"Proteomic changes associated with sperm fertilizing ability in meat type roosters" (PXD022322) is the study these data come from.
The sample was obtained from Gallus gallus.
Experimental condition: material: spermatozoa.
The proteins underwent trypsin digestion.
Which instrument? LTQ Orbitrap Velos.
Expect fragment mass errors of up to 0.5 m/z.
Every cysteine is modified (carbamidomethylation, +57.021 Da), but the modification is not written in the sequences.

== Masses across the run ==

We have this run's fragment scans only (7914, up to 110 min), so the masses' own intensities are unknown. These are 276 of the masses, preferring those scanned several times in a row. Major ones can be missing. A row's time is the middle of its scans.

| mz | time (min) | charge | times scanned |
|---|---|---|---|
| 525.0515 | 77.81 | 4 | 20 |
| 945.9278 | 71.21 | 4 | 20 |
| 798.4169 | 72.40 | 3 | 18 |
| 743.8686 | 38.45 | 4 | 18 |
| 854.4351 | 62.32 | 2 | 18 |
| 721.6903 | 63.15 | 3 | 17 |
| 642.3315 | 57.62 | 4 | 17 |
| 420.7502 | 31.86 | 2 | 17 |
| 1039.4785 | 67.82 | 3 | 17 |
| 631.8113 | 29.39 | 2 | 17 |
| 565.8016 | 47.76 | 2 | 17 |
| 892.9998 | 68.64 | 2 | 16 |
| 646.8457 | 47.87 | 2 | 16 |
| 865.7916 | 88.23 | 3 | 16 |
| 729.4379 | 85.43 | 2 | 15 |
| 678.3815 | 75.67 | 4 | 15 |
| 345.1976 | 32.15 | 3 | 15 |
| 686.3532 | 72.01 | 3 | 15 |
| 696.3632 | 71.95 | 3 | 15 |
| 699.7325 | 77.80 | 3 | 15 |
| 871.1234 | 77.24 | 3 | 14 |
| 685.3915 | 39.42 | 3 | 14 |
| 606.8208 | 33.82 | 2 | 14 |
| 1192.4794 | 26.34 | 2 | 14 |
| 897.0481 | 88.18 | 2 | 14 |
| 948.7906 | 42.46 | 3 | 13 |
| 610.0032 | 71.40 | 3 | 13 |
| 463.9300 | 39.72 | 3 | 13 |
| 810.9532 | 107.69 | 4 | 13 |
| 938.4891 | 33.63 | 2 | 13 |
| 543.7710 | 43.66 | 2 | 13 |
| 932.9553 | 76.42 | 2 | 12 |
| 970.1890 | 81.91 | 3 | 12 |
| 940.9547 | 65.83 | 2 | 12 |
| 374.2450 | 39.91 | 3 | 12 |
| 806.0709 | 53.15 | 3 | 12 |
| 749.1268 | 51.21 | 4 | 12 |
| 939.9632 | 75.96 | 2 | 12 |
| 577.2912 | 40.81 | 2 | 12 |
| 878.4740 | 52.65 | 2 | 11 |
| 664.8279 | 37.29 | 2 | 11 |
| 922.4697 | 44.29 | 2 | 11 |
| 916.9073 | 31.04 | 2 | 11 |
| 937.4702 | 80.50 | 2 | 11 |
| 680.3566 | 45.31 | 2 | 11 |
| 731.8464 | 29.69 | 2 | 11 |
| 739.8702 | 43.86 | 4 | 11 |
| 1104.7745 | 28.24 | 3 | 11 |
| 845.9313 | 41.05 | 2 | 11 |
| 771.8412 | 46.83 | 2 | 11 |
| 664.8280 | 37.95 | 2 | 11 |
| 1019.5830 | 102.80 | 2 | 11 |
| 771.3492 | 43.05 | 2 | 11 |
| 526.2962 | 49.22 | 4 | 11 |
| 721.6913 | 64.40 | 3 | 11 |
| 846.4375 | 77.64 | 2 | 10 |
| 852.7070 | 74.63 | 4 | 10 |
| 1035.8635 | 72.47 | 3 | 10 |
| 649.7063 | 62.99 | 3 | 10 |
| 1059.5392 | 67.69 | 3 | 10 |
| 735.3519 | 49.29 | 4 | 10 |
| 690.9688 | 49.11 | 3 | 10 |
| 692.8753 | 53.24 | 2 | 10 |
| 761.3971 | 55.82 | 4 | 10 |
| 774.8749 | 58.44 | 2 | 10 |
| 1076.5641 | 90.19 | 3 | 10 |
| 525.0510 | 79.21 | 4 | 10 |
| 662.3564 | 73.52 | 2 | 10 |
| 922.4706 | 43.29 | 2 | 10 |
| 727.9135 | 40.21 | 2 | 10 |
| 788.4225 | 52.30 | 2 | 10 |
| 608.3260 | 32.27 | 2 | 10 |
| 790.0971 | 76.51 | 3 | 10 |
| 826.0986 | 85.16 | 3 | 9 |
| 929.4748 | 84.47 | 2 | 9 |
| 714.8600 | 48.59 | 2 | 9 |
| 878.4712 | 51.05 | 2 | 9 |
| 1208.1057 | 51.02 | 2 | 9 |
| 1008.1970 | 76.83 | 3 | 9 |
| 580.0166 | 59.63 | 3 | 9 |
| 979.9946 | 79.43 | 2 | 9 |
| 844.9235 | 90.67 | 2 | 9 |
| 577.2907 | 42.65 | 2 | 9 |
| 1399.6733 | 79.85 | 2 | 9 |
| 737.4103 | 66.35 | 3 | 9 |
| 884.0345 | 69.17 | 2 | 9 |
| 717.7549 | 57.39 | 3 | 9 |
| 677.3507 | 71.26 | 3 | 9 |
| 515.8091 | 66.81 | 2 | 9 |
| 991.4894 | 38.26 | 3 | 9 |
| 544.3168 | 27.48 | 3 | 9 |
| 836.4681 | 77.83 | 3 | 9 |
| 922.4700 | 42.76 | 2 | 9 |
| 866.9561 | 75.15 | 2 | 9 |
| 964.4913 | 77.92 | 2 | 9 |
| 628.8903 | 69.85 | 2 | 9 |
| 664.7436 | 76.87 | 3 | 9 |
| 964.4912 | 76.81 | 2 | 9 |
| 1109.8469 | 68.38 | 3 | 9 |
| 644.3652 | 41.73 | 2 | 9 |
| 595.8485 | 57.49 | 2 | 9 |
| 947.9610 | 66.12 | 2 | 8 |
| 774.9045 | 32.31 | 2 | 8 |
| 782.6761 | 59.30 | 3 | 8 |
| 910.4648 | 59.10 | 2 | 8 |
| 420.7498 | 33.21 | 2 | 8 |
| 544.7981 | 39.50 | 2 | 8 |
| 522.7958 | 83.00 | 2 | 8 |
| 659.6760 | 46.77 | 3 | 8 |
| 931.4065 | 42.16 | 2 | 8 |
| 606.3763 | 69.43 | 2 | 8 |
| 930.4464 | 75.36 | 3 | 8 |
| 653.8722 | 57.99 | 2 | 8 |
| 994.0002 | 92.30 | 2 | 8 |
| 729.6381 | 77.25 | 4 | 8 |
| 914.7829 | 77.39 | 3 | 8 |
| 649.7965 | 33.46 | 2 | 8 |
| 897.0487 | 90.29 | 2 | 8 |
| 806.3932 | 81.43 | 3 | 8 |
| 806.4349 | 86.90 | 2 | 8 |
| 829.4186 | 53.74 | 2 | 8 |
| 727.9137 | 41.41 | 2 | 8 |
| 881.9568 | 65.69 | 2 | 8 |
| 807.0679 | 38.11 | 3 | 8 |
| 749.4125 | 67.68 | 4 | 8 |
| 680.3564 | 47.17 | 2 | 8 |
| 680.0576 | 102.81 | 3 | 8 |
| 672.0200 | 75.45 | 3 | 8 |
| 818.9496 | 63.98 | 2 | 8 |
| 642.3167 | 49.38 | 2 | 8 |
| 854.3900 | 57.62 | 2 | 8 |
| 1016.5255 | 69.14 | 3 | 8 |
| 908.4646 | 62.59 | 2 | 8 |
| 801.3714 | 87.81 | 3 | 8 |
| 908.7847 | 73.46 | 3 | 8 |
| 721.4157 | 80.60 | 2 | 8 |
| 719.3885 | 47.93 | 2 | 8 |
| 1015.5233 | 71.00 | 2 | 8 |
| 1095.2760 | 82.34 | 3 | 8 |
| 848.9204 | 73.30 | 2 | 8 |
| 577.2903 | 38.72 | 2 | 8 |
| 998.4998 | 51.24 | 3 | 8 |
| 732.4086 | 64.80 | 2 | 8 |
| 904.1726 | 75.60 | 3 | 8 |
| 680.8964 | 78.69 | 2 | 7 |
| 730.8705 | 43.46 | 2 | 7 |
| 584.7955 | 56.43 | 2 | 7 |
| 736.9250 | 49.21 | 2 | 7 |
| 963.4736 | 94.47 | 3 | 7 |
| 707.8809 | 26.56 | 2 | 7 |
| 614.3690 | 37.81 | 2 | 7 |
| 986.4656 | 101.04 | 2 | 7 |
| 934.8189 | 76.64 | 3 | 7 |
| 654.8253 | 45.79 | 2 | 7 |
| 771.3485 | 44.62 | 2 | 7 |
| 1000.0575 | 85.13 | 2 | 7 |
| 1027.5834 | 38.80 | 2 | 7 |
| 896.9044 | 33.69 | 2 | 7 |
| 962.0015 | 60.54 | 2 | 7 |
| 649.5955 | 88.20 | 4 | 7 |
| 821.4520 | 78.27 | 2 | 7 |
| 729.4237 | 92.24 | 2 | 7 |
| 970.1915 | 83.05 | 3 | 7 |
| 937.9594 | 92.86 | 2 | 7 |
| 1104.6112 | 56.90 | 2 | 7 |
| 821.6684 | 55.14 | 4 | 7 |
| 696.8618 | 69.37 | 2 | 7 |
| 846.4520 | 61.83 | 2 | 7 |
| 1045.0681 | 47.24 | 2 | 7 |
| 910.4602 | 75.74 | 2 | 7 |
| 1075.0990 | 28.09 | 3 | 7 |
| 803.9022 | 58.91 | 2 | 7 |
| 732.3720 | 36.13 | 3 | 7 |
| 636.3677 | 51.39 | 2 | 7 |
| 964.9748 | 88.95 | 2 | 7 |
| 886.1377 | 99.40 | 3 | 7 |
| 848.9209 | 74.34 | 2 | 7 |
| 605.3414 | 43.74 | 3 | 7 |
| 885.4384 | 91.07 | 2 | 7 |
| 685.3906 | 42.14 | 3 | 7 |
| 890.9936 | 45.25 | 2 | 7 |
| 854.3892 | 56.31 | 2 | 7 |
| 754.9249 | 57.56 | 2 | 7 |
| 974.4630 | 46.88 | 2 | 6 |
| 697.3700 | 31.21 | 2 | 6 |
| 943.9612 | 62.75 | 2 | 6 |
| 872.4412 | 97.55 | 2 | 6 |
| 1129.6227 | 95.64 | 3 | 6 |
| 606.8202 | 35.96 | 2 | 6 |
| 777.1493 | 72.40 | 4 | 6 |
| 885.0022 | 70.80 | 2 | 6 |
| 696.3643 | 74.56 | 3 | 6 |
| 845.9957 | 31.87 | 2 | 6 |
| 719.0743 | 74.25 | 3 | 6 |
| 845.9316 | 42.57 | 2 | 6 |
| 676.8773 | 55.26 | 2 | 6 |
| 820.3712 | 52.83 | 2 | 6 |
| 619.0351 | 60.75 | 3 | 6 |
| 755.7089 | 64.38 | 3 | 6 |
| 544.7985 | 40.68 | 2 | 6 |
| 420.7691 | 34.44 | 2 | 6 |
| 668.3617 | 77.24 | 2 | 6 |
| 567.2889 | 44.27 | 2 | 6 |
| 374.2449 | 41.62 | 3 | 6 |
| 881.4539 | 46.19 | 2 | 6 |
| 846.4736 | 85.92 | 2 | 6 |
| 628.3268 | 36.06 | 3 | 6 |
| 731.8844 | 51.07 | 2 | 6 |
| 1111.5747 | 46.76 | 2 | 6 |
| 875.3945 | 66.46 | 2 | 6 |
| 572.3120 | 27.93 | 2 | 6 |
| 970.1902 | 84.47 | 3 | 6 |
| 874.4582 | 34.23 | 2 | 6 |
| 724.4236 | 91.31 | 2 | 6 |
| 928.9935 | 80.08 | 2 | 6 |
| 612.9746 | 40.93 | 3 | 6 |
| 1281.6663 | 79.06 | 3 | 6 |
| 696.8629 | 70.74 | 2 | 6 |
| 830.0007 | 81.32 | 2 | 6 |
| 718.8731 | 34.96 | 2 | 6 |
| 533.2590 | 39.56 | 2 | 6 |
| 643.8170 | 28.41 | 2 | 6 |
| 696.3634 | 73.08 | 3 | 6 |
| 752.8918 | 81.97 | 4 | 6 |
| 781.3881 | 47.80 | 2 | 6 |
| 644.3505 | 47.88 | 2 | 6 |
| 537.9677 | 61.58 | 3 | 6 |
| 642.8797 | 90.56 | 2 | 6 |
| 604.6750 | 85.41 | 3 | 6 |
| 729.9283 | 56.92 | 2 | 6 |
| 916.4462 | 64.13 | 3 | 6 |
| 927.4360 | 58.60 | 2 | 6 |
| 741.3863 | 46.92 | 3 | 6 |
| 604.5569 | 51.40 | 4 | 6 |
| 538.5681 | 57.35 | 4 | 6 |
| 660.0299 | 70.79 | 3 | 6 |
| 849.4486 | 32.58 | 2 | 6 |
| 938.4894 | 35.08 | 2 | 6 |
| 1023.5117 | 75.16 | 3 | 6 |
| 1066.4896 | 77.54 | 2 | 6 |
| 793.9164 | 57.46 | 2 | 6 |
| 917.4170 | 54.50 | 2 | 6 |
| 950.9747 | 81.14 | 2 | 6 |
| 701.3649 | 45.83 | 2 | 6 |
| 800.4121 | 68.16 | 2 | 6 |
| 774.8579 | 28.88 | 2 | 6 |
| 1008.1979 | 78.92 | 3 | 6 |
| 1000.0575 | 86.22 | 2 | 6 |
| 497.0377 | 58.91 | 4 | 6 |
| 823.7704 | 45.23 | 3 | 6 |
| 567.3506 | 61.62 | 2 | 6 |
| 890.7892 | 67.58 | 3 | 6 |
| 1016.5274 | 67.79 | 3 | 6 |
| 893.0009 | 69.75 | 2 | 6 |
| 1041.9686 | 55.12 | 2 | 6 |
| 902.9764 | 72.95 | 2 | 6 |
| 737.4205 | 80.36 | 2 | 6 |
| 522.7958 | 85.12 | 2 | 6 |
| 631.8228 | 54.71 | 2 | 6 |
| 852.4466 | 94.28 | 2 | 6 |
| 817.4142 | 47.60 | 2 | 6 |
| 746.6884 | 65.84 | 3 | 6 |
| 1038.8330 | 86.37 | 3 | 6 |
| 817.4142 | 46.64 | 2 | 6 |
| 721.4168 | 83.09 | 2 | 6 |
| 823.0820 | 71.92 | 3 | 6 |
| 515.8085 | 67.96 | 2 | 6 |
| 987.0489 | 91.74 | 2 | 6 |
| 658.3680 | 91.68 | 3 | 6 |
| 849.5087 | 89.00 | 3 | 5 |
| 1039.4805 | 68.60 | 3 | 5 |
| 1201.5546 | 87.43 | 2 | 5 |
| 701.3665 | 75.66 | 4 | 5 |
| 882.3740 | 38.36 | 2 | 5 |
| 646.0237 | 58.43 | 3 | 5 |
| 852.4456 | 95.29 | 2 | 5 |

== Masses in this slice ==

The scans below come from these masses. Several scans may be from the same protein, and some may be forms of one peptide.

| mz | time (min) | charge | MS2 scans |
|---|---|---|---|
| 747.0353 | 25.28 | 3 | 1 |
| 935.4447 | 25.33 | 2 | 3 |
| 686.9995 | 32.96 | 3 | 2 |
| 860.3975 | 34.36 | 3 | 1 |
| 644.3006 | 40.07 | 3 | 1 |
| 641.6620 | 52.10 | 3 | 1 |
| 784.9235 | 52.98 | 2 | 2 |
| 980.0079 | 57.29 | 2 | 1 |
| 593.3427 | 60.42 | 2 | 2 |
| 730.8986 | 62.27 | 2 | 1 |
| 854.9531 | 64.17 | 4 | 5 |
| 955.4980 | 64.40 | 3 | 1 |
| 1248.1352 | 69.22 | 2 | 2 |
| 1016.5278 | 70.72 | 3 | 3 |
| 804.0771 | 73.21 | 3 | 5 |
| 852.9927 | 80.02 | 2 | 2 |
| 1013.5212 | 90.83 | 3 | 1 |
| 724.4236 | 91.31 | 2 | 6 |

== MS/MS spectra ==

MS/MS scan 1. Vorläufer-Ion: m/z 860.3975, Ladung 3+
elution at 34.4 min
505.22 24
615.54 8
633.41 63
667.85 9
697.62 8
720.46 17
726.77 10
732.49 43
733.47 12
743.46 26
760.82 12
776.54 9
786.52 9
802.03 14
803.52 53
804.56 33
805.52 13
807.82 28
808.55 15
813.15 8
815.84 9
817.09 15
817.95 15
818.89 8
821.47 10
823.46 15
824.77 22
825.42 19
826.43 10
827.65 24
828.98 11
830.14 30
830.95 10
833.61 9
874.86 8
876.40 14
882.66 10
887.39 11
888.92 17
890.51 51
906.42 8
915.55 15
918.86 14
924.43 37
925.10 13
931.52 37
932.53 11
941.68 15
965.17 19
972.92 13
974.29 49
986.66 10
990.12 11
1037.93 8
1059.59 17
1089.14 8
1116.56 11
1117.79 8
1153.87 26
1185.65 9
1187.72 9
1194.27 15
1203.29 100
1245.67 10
First choice: AVIKDTDM(ox)PEEM(ox)QQQAVQCAVR (confidence 0.99)
Fragment annotation: 505.22 [y4]; 633.41 [y5]; 667.85 [y11 2+]; 732.49 [y6]; 733.47 [y6 M+1]; 743.46 [b7]; 760.82 [b13 2+]; 803.52 [y7]; 804.56 [y7 M+1]; 888.92 [b15 2+]; 890.51 [b8]; 924.43 [b16 2+]; 931.52 [y8]; 932.53 [y8 M+1]; 965.17 [b17-H2O 2+]; 974.29 [b17 2+]; 1059.59 [y9]; 1116.56 [b10]; 1153.87 [b20 2+]; 1187.72 [y10]; 1194.27 [b21-H2O 2+]; 1203.29 [b21 2+]; 1245.67 [b11]

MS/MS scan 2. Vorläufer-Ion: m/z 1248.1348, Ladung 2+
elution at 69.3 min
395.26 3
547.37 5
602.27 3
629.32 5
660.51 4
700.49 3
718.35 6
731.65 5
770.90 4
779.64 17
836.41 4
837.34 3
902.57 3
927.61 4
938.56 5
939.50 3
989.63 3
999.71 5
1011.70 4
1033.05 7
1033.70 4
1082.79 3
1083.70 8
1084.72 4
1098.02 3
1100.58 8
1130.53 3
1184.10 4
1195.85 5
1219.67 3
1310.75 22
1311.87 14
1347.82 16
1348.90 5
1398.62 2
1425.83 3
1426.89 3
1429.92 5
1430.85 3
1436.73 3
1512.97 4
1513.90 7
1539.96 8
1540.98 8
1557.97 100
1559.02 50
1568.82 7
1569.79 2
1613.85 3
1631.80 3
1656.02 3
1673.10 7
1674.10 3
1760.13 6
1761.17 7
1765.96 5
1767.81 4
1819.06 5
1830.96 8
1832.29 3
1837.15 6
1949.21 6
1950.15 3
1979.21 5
First choice: EATESFASDPITYRPVAIALDTK (confidence 0.99)
Fragment annotation: 547.37 [y5]; 660.51 [y6]; 718.35 [b7-H2O]; 779.64 [y14 2+]; 927.61 [y9]; 938.56 [b9]; 939.50 [b9 M+1]; 989.63 [y18 2+]; 1033.05 [y19 2+]; 1083.70 [y10]; 1084.72 [y10 M+1]; 1130.53 [b11-H2O]; 1347.82 [y12]; 1348.90 [y12 M+1]; 1539.96 [y14-H2O]; 1540.98 [y14-NH3]; 1557.97 [y14]; 1559.02 [y14 M+1]; 1568.82 [b14]; 1569.79 [b14 M+1]; 1656.02 [y15-NH3]; 1673.10 [y15]; 1674.10 [y15 M+1]; 1760.13 [y16]; 1761.17 [y16 M+1]; 1819.06 [b17-NH3]; 1830.96 [y17]

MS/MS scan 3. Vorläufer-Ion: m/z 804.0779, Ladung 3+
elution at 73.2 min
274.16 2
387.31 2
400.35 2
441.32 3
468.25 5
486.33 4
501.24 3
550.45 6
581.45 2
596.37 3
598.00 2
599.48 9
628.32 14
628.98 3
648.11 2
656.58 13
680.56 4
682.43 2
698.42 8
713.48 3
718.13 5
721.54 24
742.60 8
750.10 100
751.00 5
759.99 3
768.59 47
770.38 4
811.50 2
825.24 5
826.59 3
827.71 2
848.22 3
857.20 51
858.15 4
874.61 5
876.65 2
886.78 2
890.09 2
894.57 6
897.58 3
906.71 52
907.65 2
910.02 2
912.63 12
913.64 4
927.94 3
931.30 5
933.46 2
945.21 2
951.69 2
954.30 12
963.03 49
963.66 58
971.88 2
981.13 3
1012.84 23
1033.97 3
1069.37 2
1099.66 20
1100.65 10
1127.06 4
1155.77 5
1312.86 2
First choice: TGDLVIVLTGWRPGSGYTNTM(ox)R (confidence 0.99)
Fragment annotation: 274.16 [b3]; 387.31 [b4]; 486.33 [b5]; 550.45 [y10 2+]; 581.45 [b6-H2O]; 599.48 [b6]; 628.32 [y11 2+]; 656.58 [b12 2+]; 680.56 [b7-H2O]; 698.42 [b7]; 721.54 [y12 2+]; 750.10 [y13 2+]; 857.20 [y15 2+]; 894.57 [b9-H2O]; 897.58 [y16-H2O 2+]; 906.71 [y16 2+]; 912.63 [b9]; 913.64 [b9 M+1]; 951.69 [b10-H2O]; 954.30 [y17-H2O 2+]; 963.03 [y17 2+]; 1012.84 [y18 2+]; 1069.37 [y19 2+]; 1099.66 [y10]; 1100.65 [y10 M+1]; 1155.77 [b11]

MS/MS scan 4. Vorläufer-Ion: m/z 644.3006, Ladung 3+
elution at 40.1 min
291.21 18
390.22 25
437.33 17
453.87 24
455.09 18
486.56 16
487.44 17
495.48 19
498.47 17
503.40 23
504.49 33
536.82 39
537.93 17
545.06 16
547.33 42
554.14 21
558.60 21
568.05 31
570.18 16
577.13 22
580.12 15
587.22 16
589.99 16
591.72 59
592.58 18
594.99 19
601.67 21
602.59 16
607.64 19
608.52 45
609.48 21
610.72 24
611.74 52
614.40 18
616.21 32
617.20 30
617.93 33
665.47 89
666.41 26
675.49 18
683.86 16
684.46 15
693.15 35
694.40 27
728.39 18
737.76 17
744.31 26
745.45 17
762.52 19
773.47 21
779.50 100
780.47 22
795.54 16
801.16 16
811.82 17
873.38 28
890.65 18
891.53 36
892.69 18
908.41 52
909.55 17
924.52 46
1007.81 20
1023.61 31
First choice: GKDFVM(ox)TEVENGGM(ox)LGSK (confidence 0.99)
Fragment annotation: 291.21 [y3]; 504.49 [y10 2+]; 547.33 [b5]; 568.05 [b10-H2O 2+]; 577.13 [b10 2+]; 608.52 [y6]; 609.48 [y6 M+1]; 665.47 [y7]; 666.41 [y7 M+1]; 693.15 [y13 2+]; 779.50 [y8]; 780.47 [y8 M+1]; 795.54 [b7]; 908.41 [y9]; 909.55 [y9 M+1]; 924.52 [b8]; 1023.61 [b9]

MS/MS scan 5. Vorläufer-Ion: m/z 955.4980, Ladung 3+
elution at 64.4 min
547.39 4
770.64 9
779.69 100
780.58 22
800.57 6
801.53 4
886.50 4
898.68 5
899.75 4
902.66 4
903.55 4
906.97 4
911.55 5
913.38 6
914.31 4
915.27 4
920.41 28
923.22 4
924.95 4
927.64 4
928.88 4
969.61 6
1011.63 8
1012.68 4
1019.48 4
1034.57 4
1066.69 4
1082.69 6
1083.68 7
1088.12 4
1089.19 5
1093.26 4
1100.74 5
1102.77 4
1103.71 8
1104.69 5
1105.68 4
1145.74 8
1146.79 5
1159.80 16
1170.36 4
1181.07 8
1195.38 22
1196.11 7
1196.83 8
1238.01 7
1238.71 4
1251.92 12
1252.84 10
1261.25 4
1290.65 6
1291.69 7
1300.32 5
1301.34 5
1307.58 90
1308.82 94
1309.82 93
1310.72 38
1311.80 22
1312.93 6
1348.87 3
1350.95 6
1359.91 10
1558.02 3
Compared with scan 2, this peptide measures about 369.22 Da heavier. Shared peaks include that scan's y5, y9, y10, y14 and y14 2+. Moved by the same mass: scan 2's b9 to 1307.58 (b12 here).
First choice: NVREATESFASDPITYRPVAIALDTK (confidence 0.90)
Fragment annotation: 547.39 [y5]; 770.64 [y14-H2O 2+]; 779.69 [y14 2+]; 800.57 [b7]; 927.64 [y9]; 969.61 [b17 2+]; 1034.57 [b9]; 1083.68 [y10]; 1159.80 [b21 2+]; 1195.38 [b22 2+]; 1251.92 [b23 2+]; 1290.65 [b12-NH3]; 1307.58 [b12]; 1308.82 [b24 2+]; 1359.91 [b25 2+]; 1558.02 [y14]

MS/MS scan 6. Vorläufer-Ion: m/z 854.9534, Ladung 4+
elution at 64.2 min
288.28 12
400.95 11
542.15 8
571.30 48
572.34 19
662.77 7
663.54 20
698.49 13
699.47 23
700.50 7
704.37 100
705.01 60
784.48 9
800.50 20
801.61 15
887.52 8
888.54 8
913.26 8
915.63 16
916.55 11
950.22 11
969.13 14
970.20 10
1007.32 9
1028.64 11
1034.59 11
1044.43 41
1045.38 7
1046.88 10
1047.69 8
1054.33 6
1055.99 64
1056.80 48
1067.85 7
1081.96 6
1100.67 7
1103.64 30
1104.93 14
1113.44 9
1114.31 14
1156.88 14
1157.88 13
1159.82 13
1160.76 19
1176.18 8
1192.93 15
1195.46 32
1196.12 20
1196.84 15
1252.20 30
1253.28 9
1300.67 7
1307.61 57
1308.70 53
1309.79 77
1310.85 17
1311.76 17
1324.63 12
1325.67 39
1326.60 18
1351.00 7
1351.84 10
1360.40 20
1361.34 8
Compared with scan 5, this peptide measures about 552.31 Da heavier. Shared peaks include that scan's b9, b12, b21 2+ and b22 2+. Shifted by that mass, divided by the ion's charge: scan 5's y14 2+ to 1055.99 (y19 2+ here).
First choice: NVREATESFASDPITYRPVAIALDTKGPEIR (confidence 0.99)
Fragment annotation: 288.28 [y2]; 400.95 [b7 2+ or y7 2+]; 571.30 [y5]; 572.34 [y5 M+1]; 699.47 [y6]; 700.50 [y6 M+1]; 704.37 [y19 3+]; 800.50 [y7 or b7]; 887.52 [b8]; 915.63 [y8]; 916.55 [y8 M+1]; 1007.32 [y18 2+]; 1028.64 [y9]; 1034.59 [b9]; 1046.88 [y19-H2O 2+]; 1055.99 [y19 2+]; 1067.85 [b19 2+]; 1081.96 [b30 3+]; 1113.44 [y20 2+]; 1156.88 [y21 2+]; 1159.82 [b21 2+]; 1195.46 [b22 2+]; 1307.61 [b12]; 1308.70 [b12 M+1]; 1351.00 [b25-H2O 2+]

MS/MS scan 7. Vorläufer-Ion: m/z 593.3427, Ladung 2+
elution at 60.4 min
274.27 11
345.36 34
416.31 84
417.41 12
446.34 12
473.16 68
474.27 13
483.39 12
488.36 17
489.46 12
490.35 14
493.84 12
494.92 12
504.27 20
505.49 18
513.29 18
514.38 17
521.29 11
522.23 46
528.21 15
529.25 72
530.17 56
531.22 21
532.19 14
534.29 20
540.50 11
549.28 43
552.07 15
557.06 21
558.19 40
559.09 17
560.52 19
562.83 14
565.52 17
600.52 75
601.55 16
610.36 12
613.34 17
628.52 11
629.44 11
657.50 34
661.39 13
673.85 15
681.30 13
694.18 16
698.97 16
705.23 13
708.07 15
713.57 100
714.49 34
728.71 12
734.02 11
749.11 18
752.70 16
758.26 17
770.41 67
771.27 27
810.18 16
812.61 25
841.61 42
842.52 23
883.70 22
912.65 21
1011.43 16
First choice: AACAVLALAAVR (confidence 0.99)
Fragment annotation: 274.27 [y2]; 345.36 [y3]; 416.31 [y4]; 417.41 [y4 M+1]; 529.25 [y5]; 558.19 [y11 2+]; 600.52 [y6]; 601.55 [y6 M+1]; 657.50 [b7]; 713.57 [y7]; 714.49 [y7 M+1]; 770.41 [b8]; 771.27 [b8 M+1]; 812.61 [y8]; 841.61 [b9]; 842.52 [b9 M+1]; 883.70 [y9]; 912.65 [b10]

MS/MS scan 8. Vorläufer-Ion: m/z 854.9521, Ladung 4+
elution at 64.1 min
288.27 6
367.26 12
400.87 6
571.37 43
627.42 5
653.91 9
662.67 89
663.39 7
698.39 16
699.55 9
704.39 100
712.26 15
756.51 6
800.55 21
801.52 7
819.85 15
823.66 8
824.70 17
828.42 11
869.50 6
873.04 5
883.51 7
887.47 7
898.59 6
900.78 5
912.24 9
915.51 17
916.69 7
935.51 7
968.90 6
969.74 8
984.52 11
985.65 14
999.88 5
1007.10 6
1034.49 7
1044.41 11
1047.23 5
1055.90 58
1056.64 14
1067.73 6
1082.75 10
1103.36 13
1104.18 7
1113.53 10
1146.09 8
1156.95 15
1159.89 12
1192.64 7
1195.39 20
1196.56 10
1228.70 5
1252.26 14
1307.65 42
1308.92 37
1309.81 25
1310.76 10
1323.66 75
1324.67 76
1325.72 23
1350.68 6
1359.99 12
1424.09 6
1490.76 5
Same precursor as scan 6 and at about the same time. The peaks in common include scan 6's y2, y5, y8, y18 2+, y19 2+, y19 3+, y20 2+ and y21 2+.
First choice: NVREATESFASDPITYRPVAIALDTKGPEIR (confidence 0.99)
Fragment annotation: 288.27 [y2]; 571.37 [y5]; 704.39 [y19 3+]; 712.26 [b19 3+]; 800.55 [y7]; 801.52 [y7 M+1]; 869.50 [b8-H2O]; 887.47 [b8]; 898.59 [y8-NH3]; 915.51 [y8]; 916.69 [y8 M+1]; 969.74 [b17 2+]; 1007.10 [y18 2+]; 1034.49 [b9]; 1055.90 [y19 2+]; 1067.73 [b19 2+]; 1103.36 [b20 2+]; 1113.53 [y20 2+]; 1156.95 [y21 2+]; 1159.89 [b21 2+]; 1192.64 [b11]; 1195.39 [b22 2+]; 1307.65 [b12]; 1308.92 [b24 2+ or y24 2+]; 1359.99 [b25 2+]

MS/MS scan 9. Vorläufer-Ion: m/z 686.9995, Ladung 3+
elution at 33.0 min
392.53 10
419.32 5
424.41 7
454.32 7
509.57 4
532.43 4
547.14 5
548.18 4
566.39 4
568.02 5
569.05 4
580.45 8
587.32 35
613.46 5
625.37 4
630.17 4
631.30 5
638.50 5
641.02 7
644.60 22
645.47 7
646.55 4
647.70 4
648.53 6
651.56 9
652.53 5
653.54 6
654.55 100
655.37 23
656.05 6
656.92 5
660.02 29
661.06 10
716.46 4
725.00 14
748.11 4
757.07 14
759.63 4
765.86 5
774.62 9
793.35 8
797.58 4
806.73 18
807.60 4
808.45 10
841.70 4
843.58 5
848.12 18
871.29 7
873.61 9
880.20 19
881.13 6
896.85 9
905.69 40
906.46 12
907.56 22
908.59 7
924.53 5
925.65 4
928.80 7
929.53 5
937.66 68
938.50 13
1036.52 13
Against scan 4, the neutral mass is about 128.10 Da heavier. The peaks in common include scan 4's b8. Shifted by that mass, divided by the ion's charge: that scan's y3 to 419.32 (y4 here), y7 to 793.35 (y8 here), y8 to 907.56 (y9 here), y9 to 1036.52 (y10 here), y13 2+ to 757.07 (y14 2+ here).
First choice: GKDFVM(ox)TEVENGGM(ox)LGSKK (confidence 0.99)
Fragment annotation: 419.32 [y4]; 532.43 [y5]; 587.32 [y16 3+]; 757.07 [y14 2+]; 793.35 [y8]; 806.73 [y15 2+]; 880.20 [y16 2+]; 907.56 [y9]; 908.59 [y9 M+1]; 924.53 [b8]; 937.66 [y17 2+]; 1036.52 [y10]

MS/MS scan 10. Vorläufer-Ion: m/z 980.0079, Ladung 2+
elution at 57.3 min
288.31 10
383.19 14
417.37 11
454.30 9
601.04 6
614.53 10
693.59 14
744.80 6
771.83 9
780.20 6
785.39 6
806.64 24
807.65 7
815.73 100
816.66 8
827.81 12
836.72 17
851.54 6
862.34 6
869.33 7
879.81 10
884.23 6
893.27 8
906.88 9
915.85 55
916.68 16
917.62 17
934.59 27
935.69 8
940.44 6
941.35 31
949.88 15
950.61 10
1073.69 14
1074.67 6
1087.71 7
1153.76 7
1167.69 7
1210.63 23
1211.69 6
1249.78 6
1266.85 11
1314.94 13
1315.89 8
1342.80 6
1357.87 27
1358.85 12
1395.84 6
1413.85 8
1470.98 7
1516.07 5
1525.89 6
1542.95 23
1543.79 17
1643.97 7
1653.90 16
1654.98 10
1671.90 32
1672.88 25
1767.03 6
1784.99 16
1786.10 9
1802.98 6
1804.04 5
First choice: EAEAAIFHRQLFEELR (confidence 0.99)
Fragment annotation: 288.31 [y2]; 383.19 [b4-H2O]; 417.37 [y3]; 454.30 [b5-H2O]; 614.53 [y9 2+]; 693.59 [y5]; 744.80 [y11 2+]; 780.20 [y12 2+]; 806.64 [y6]; 807.65 [y6 M+1]; 815.73 [y13 2+]; 836.72 [b14 2+]; 851.54 [b8-H2O]; 893.27 [b15 2+]; 915.85 [y15 2+]; 917.62 [y7-NH3]; 934.59 [y7]; 935.69 [y7 M+1]; 1073.69 [y8-NH3]; 1074.67 [y8-NH3 M+1]; 1153.76 [b10]; 1249.78 [b11-NH3]; 1266.85 [b11]; 1357.87 [y10-NH3]; 1358.85 [y10-NH3 M+1]; 1395.84 [b12-H2O]; 1413.85 [b12]; 1470.98 [y11-NH3]; 1525.89 [b13-NH3]; 1542.95 [b13]; 1543.79 [b13 M+1]; 1643.97 [a14]; 1653.90 [b14-H2O]; 1654.98 [b14-H2O M+1]; 1671.90 [b14]; 1672.88 [b14 M+1]; 1767.03 [b15-H2O]; 1784.99 [b15]; 1786.10 [b15 M+1]

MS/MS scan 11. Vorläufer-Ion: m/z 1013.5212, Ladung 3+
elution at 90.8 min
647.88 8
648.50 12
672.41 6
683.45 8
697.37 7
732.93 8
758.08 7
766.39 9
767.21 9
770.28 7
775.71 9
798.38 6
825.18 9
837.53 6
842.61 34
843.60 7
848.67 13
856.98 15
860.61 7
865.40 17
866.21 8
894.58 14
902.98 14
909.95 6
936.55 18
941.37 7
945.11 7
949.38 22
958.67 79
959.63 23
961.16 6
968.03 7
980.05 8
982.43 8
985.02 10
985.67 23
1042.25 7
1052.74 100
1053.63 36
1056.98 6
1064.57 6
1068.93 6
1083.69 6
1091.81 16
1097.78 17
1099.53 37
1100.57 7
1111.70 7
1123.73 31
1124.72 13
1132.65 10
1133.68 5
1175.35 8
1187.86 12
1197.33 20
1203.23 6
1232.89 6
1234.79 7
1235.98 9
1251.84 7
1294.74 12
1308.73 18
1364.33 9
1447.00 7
First choice: DFADRFLHEYVSSYGQAPLPVLLGSTR (confidence 0.90)
Fragment annotation: 647.88 [b10 2+]; 697.37 [b11 2+]; 842.61 [y8]; 843.60 [y8 M+1]; 856.98 [b14-H2O 2+]; 865.40 [b7]; 894.58 [b15 2+]; 958.67 [b16 2+]; 985.02 [b17-H2O 2+]; 1052.74 [y10]; 1053.63 [y10 M+1]; 1123.73 [y11]; 1124.72 [y11 M+1]; 1197.33 [b21 2+]; 1234.79 [y12-NH3]; 1251.84 [y12]; 1294.74 [b10]; 1308.73 [y13]

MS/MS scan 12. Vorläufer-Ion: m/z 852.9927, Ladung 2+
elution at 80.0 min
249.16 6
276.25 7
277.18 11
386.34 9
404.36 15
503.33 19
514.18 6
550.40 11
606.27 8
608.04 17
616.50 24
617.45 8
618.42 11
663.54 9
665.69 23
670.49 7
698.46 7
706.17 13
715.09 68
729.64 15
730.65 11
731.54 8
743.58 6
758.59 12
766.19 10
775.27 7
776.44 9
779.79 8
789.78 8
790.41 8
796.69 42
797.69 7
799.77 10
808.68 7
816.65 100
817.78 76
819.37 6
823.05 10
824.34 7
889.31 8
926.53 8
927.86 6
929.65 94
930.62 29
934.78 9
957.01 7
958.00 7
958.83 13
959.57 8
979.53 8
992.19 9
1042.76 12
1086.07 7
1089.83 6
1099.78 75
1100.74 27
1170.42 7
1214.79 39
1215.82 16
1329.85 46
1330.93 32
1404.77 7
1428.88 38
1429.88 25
First choice: IYVDDGLISLLVKEK (confidence 0.99)
Fragment annotation: 249.16 [a2]; 276.25 [y2]; 277.18 [b2]; 386.34 [y3-H2O]; 404.36 [y3]; 503.33 [y4]; 550.40 [y10 2+]; 606.27 [b5]; 608.04 [y11 2+]; 616.50 [y5]; 617.45 [y5 M+1]; 663.54 [b6]; 665.69 [y12 2+]; 706.17 [y13-H2O 2+]; 715.09 [y13 2+]; 729.64 [y6]; 776.44 [b7]; 796.69 [y14 2+]; 816.65 [y7]; 929.65 [y8]; 930.62 [y8 M+1]; 1042.76 [y9]; 1089.83 [b10]; 1099.78 [y10]; 1100.74 [y10 M+1]; 1214.79 [y11]; 1215.82 [y11 M+1]; 1329.85 [y12]; 1330.93 [y12 M+1]; 1428.88 [y13]

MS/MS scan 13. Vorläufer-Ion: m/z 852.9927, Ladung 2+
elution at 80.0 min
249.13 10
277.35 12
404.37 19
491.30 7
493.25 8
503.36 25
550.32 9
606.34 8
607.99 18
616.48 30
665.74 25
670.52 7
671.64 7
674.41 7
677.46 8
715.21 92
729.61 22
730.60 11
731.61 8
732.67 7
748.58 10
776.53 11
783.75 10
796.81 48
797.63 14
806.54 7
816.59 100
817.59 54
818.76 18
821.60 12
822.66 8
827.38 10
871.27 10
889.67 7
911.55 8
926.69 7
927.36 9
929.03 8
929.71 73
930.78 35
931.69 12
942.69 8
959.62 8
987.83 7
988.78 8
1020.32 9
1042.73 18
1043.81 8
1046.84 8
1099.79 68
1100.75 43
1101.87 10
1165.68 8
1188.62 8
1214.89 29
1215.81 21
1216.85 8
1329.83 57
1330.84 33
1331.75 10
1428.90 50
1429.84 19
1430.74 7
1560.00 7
Same precursor as scan 12 and at about the same time. Shared peaks include scan 12's y10, y11, y11 2+, y12, y12 2+, y13, y13 2+ and y14 2+.
First choice: IYVDDGLISLLVKEK (confidence 0.99)
Fragment annotation: 249.13 [a2]; 277.35 [b2]; 404.37 [y3]; 491.30 [b4]; 503.36 [y4]; 606.34 [b5]; 607.99 [y11 2+]; 616.48 [y5]; 665.74 [y12 2+]; 715.21 [y13 2+]; 729.61 [y6]; 730.60 [y6 M+1]; 776.53 [b7]; 796.81 [y14 2+]; 816.59 [y7]; 817.59 [y7 M+1]; 889.67 [b8]; 911.55 [y8-H2O]; 929.71 [y8]; 930.78 [y8 M+1]; 1042.73 [y9]; 1043.81 [y9 M+1]; 1099.79 [y10]; 1100.75 [y10 M+1]; 1214.89 [y11]; 1215.81 [y11 M+1]; 1329.83 [y12]; 1330.84 [y12 M+1]; 1428.90 [y13]

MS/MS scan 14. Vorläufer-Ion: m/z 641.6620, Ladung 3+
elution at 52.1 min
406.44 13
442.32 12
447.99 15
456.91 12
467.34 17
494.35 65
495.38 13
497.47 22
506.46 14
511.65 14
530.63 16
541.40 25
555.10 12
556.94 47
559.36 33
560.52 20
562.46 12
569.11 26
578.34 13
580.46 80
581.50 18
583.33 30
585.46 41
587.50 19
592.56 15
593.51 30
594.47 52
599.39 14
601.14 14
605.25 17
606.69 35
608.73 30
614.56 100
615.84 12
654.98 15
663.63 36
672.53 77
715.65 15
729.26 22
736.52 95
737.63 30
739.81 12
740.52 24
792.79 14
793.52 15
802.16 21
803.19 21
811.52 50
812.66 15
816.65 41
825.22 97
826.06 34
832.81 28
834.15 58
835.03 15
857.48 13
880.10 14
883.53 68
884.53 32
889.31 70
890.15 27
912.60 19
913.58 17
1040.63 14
First choice: AGKPIICATQM(ox)LESM(ox)IK (confidence 0.99)
Fragment annotation: 406.44 [b8 2+]; 442.32 [y7 2+]; 447.99 [b9-H2O 2+]; 456.91 [b9 2+]; 467.34 [b5]; 494.35 [y4]; 495.38 [y4 M+1]; 506.46 [y8 2+]; 556.94 [y9 2+]; 562.46 [b6-H2O]; 580.46 [b6]; 581.50 [b6 M+1]; 592.56 [y10 2+]; 594.47 [b11 2+]; 672.53 [y11 2+]; 715.65 [b13 2+]; 736.52 [y6]; 737.63 [y6 M+1]; 740.52 [b7]; 793.52 [b8-H2O]; 811.52 [b8]; 812.66 [b8 M+1]; 834.15 [y14 2+]; 880.10 [b16-H2O 2+]; 883.53 [y7]; 884.53 [y7 M+1]; 889.31 [b16 2+]; 912.60 [b9]; 1040.63 [b10]

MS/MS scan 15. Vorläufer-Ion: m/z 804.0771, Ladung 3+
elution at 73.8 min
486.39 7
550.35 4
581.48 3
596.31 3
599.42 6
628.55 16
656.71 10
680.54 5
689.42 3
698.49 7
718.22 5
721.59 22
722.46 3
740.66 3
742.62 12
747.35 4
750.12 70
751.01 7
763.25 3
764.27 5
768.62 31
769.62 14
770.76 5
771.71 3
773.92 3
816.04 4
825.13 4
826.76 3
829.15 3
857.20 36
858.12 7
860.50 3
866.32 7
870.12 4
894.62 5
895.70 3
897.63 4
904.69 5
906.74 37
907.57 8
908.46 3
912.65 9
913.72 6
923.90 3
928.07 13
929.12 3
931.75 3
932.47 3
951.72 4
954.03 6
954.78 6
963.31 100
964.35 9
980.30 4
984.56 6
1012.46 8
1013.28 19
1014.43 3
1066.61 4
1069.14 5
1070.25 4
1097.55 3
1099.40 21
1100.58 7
The same precursor as scan 3. Shared peaks include scan 3's y10, y11 2+, y12 2+, y13 2+, y15 2+, y16 2+, y17 2+ and y18 2+.
First choice: TGDLVIVLTGWRPGSGYTNTM(ox)R (confidence 0.90)
Fragment annotation: 486.39 [b5]; 599.42 [b6]; 628.55 [y11 2+]; 656.71 [b12 2+]; 698.49 [b7]; 721.59 [y12 2+]; 750.12 [y13 2+]; 857.20 [y15 2+]; 906.74 [y16 2+]; 912.65 [b9]; 913.72 [b9 M+1]; 963.31 [y17 2+]; 1012.46 [y18 2+]; 1099.40 [y10]; 1100.58 [y10 M+1]

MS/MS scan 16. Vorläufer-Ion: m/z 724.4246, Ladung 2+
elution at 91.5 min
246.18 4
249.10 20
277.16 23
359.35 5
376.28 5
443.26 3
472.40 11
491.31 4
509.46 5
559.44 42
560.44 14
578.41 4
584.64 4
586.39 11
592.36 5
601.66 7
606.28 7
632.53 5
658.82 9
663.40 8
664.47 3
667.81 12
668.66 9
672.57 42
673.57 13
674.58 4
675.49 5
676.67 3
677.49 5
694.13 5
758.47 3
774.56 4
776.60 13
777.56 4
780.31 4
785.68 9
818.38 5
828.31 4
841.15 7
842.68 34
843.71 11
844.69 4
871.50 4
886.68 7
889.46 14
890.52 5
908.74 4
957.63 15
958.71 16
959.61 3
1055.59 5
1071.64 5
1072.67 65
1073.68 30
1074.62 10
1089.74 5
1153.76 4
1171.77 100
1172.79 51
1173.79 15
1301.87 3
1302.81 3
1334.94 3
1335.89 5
Compared with scan 12, the neutral mass is about 257.14 Da lighter. The peaks in common include that scan's b2, b5, b6, b7 and b10. Moved by the same mass: that scan's y4 to 246.18 (y2 here), y5 to 359.35 (y3 here), y6 to 472.40 (y4 here), y7 to 559.44 (y5 here), y8 to 672.57 (y6 here).
First choice: IYVDDGLISLLVK (confidence 0.99)
Fragment annotation: 246.18 [y2]; 249.10 [a2]; 277.16 [b2]; 359.35 [y3]; 376.28 [b3]; 472.40 [y4]; 491.31 [b4]; 559.44 [y5]; 560.44 [y5 M+1]; 578.41 [a5]; 586.39 [y11 2+]; 606.28 [b5]; 663.40 [b6]; 664.47 [b6 M+1]; 667.81 [y12 2+]; 672.57 [y6]; 673.57 [y6 M+1]; 758.47 [b7-H2O]; 776.60 [b7]; 777.56 [b7 M+1]; 785.68 [y7]; 842.68 [y8]; 843.71 [y8 M+1]; 871.50 [b8-H2O]; 889.46 [b8]; 890.52 [b8 M+1]; 957.63 [y9]; 1055.59 [y10-NH3]; 1071.64 [b10-H2O]; 1072.67 [y10]; 1073.68 [y10 M+1]; 1089.74 [b10]; 1153.76 [y11-H2O]; 1171.77 [y11]; 1172.79 [y11 M+1]; 1301.87 [b12]; 1302.81 [b12 M+1]; 1334.94 [y12]

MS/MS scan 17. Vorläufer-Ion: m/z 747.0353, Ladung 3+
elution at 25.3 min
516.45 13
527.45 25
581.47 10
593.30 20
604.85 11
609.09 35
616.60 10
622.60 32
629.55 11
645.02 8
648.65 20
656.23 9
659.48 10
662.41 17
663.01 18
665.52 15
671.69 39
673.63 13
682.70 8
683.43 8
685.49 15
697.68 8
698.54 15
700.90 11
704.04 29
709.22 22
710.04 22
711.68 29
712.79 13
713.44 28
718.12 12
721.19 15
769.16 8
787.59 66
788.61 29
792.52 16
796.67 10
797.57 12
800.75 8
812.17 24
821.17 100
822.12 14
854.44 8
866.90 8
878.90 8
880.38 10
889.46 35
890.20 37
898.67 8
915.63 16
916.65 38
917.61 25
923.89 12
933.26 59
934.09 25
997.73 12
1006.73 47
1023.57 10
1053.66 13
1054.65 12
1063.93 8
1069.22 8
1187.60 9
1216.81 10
First choice: LNFSHGTHEYHEGTIKNVR (confidence 0.99)
Fragment annotation: 516.45 [y4]; 527.45 [y9 2+]; 609.09 [y10 2+]; 622.60 [y16 3+]; 629.55 [y5]; 656.23 [b6 or b17 3+]; 662.41 [b11 2+]; 671.69 [y17 3+]; 673.63 [y11 2+]; 713.44 [y6-NH3]; 787.59 [y7]; 788.61 [y7 M+1]; 792.52 [y13 2+]; 821.17 [y14 2+]; 889.46 [y15 2+]; 916.65 [y8]; 917.61 [y8 M+1]; 933.26 [y16 2+]; 1006.73 [y17 2+]; 1023.57 [b9]; 1053.66 [y9]; 1216.81 [y10]

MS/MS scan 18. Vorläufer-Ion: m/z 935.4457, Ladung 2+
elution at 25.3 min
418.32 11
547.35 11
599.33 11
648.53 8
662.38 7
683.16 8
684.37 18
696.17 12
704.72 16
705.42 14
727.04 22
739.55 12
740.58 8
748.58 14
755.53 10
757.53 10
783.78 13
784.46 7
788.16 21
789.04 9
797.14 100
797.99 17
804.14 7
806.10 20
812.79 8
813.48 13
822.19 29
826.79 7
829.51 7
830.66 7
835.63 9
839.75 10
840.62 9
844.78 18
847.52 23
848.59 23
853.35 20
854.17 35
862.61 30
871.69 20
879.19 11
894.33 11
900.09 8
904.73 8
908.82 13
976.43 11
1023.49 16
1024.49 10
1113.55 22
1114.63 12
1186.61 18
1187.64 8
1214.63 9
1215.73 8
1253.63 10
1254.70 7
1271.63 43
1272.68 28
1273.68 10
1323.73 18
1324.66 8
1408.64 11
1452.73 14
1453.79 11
Against scan 17, the neutral mass is about 369.21 Da lighter. Recurring here: that scan's b9 and b11 2+. Shifted by that mass, divided by the ion's charge: scan 17's y7 to 418.32 (y4 here), y8 to 547.35 (y5 here), y9 to 684.37 (y6 here), y10 to 847.52 (y7 here), y16 2+ to 748.58 (y13 2+ here).
First choice: LNFSHGTHEYHEGTIK (confidence 0.99)
Fragment annotation: 418.32 [y4]; 547.35 [y5]; 599.33 [b5]; 662.38 [b11 2+]; 684.37 [y6]; 727.04 [b12 2+]; 739.55 [y13-H2O 2+ or b7-H2O]; 748.58 [y13 2+]; 755.53 [b13 2+]; 757.53 [b7]; 797.14 [b14-H2O 2+]; 806.10 [b14 2+]; 822.19 [y14 2+]; 829.51 [y7-H2O]; 847.52 [y7]; 862.61 [b15 2+]; 879.19 [y15 2+]; 894.33 [b8]; 976.43 [y8]; 1023.49 [b9]; 1024.49 [b9 M+1]; 1113.55 [y9]; 1114.63 [y9 M+1]; 1186.61 [b10]; 1187.64 [b10 M+1]; 1214.63 [y10]; 1215.73 [y10 M+1]; 1253.63 [y11-H2O]; 1271.63 [y11]; 1272.68 [y11 M+1]; 1323.73 [b11]; 1324.66 [b11 M+1]; 1408.64 [y12]; 1452.73 [b12]; 1453.79 [b12 M+1]

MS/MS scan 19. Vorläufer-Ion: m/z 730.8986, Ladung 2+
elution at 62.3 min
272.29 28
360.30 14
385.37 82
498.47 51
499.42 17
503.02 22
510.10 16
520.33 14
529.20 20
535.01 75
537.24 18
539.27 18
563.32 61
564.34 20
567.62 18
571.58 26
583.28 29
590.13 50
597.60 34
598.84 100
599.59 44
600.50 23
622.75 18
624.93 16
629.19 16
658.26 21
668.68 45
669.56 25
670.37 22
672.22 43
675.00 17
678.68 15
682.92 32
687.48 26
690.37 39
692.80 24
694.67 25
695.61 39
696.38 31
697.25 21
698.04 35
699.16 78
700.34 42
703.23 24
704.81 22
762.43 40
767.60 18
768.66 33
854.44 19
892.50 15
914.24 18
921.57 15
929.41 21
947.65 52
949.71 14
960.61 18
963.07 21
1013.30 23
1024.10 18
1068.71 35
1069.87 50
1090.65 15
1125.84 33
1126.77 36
First choice: YTAGPGM(ox)VAVLLPR (confidence 0.99)
Fragment annotation: 272.29 [y2]; 385.37 [y3]; 498.47 [y4]; 499.42 [y4 M+1]; 535.01 [y10 2+]; 563.32 [y11 2+]; 597.60 [y5]; 598.84 [y12 2+]; 668.68 [y6]; 669.56 [y6 M+1]; 767.60 [y7]; 1068.71 [y10]; 1125.84 [y11]

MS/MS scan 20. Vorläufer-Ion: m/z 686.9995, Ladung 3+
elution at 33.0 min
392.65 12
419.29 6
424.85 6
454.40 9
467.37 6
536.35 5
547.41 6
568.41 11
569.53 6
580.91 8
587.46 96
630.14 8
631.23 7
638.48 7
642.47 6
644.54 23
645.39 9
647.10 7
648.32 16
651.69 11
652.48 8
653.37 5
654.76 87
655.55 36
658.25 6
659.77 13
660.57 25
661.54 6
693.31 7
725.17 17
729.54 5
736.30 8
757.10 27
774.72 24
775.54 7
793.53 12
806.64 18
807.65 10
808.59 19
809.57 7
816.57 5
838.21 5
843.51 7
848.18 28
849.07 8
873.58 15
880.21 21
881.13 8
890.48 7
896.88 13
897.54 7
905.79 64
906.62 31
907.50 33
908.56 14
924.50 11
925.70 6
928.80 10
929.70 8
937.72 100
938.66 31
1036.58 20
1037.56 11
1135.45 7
Same precursor as scan 9 and at about the same time. Recurring here: scan 9's y4, y8, y9, y10, y14 2+, y15 2+, y16 2+ and y17 2+.
First choice: GKDFVM(ox)TEVENGGM(ox)LGSKK (confidence 0.99)
Fragment annotation: 419.29 [y4]; 454.40 [y9 2+]; 547.41 [b5]; 736.30 [y7]; 757.10 [y14 2+]; 793.53 [y8]; 806.64 [y15 2+]; 880.21 [y16 2+]; 907.50 [y9]; 908.56 [y9 M+1]; 924.50 [b8]; 937.72 [y17 2+]; 1036.58 [y10]; 1037.56 [y10 M+1]

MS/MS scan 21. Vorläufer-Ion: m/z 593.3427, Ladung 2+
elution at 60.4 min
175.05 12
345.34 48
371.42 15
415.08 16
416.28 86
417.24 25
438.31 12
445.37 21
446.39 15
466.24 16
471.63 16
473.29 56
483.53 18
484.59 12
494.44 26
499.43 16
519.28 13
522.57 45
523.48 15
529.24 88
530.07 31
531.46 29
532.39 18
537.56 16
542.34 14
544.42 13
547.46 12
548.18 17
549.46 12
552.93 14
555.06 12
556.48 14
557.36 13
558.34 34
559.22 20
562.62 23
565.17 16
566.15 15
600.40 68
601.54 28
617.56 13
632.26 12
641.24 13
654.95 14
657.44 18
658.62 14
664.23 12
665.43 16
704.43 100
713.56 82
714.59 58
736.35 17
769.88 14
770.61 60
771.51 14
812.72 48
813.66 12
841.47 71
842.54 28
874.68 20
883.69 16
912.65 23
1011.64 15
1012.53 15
Same precursor as scan 7 and at about the same time. The peaks in common include that scan's b10, y3, y4, y5, y6, y7, y8 and y9.
First choice: AACAVLALAAVR (confidence 0.99)
Fragment annotation: 175.05 [y1]; 345.34 [y3]; 416.28 [y4]; 417.24 [y4 M+1]; 445.37 [a5]; 473.29 [b5]; 522.57 [y10 2+]; 529.24 [y5]; 530.07 [y5 M+1]; 600.40 [y6]; 601.54 [y6 M+1]; 657.44 [b7]; 713.56 [y7]; 770.61 [b8]; 771.51 [b8 M+1]; 812.72 [y8]; 813.66 [y8 M+1]; 841.47 [b9]; 842.54 [b9 M+1]; 883.69 [y9]; 912.65 [b10]; 1011.64 [b11]

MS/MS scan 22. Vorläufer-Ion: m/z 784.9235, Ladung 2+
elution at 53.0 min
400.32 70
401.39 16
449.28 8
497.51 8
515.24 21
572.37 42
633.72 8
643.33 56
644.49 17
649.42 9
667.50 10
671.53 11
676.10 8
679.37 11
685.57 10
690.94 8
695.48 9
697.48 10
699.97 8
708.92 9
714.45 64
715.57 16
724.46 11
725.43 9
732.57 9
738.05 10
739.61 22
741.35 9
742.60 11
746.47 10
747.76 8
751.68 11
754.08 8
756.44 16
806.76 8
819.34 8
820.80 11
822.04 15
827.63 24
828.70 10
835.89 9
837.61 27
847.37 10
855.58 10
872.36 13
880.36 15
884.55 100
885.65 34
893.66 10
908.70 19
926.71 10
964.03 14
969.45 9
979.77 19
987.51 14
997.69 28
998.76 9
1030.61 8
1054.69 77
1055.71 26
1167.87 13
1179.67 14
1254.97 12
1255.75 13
First choice: VAGSSLGLGLAAGDPQR (confidence 0.99)
Fragment annotation: 400.32 [y3]; 401.39 [y3 M+1]; 515.24 [y4 or b6]; 572.37 [y5 or b7]; 643.33 [y6]; 644.49 [y6 M+1]; 667.50 [b8-H2O]; 671.53 [y14 2+]; 685.57 [b8]; 690.94 [y15-H2O 2+]; 699.97 [y15 2+]; 714.45 [y7]; 715.57 [y7 M+1]; 724.46 [b9-H2O]; 742.60 [b9]; 827.63 [y8]; 828.70 [y8 M+1]; 837.61 [b10-H2O]; 855.58 [b10]; 884.55 [y9]; 885.65 [y9 M+1]; 908.70 [b11-H2O]; 926.71 [b11]; 997.69 [b12 or y10]; 1054.69 [y11]; 1055.71 [y11 M+1]; 1167.87 [y12]

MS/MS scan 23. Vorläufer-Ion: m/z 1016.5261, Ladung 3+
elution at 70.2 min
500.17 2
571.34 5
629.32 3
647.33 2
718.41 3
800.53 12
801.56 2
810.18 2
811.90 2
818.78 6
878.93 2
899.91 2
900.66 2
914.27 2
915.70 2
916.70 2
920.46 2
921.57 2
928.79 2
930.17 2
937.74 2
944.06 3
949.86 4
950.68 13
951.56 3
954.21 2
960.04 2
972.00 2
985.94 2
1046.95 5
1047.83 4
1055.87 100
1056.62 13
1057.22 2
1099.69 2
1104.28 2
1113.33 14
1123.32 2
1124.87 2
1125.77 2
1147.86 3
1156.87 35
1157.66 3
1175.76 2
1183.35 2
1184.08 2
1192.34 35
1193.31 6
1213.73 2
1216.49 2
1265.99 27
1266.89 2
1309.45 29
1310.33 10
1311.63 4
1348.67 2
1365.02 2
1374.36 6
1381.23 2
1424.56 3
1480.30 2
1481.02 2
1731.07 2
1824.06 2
Relative to scan 8, this peptide measures about 369.22 Da lighter. The peaks in common include that scan's y5, y7, y19 2+, y20 2+ and y21 2+.
First choice: EATESFASDPITYRPVAIALDTKGPEIR (confidence 0.99)
Fragment annotation: 571.34 [y5]; 718.41 [b7-H2O]; 800.53 [y7]; 801.56 [y7 M+1]; 818.78 [y15 2+]; 950.68 [y17 2+]; 1055.87 [y19 2+]; 1099.69 [y10]; 1104.28 [y20-H2O 2+]; 1113.33 [y20 2+]; 1156.87 [y21 2+]; 1192.34 [y22 2+]; 1265.99 [y23 2+]; 1309.45 [y24 2+]; 1424.56 [y26 2+]

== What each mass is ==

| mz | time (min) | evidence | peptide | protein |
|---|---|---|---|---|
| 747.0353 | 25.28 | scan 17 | LNFSHGTHEYHEGTIKNVR | PKM |
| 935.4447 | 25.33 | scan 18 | LNFSHGTHEYHEGTIK | PKM |
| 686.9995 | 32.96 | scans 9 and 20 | GKDFVM(ox)TEVENGGM(ox)LGSKK | PKM |
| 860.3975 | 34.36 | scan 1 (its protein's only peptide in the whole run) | AVIKDTDM(ox)PEEM(ox)QQQAVQCAVR | DYL2 (rests on one peptide) |
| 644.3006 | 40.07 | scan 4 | GKDFVM(ox)TEVENGGM(ox)LGSK | PKM |
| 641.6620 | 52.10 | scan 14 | AGKPIICATQM(ox)LESM(ox)IK | PKM |
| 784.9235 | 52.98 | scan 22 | VAGSSLGLGLAAGDPQR | G6PC3 |
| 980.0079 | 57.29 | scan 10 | EAEAAIFHRQLFEELR | a variant or close relative of PKM |
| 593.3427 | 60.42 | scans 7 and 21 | AACAVLALAAVR | G6PC3 |
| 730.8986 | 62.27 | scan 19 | YTAGPGM(ox)VAVLLPR | G6PC3 |
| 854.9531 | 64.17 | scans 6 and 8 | NVREATESFASDPITYRPVAIALDTKGPEIR | PKM |
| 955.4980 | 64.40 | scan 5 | NVREATESFASDPITYRPVAIALDTK | PKM |
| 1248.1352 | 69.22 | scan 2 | EATESFASDPITYRPVAIALDTK | PKM |
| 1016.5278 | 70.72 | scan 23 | EATESFASDPITYRPVAIALDTKGPEIR | PKM |
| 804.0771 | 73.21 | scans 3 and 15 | TGDLVIVLTGWRPGSGYTNTM(ox)R | PKM |
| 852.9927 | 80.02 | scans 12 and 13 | IYVDDGLISLLVKEK | PKM |
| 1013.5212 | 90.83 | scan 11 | DFADRFLHEYVSSYGQAPLPVLLGSTR | Vitamin D-binding protein (A0A8V0XCT6) |
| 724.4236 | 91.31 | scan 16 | IYVDDGLISLLVK | PKM |

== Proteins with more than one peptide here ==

- Scans 2, 3, 4, 5, 6, 8, 9, 10, 12, 13, 14, 15, 16, 17, 18, 20 and 23: 13 peptides of Pyruvate kinase PKM (PKM, P00548) or of its close relatives.
- Scans 7, 19, 21 and 22: 3 peptides of glucose-6-phosphatase (G6PC3, A0A8V0ZVS0). These scans cover residues 302-318, 329-340 and 362-375 of its 390 residues.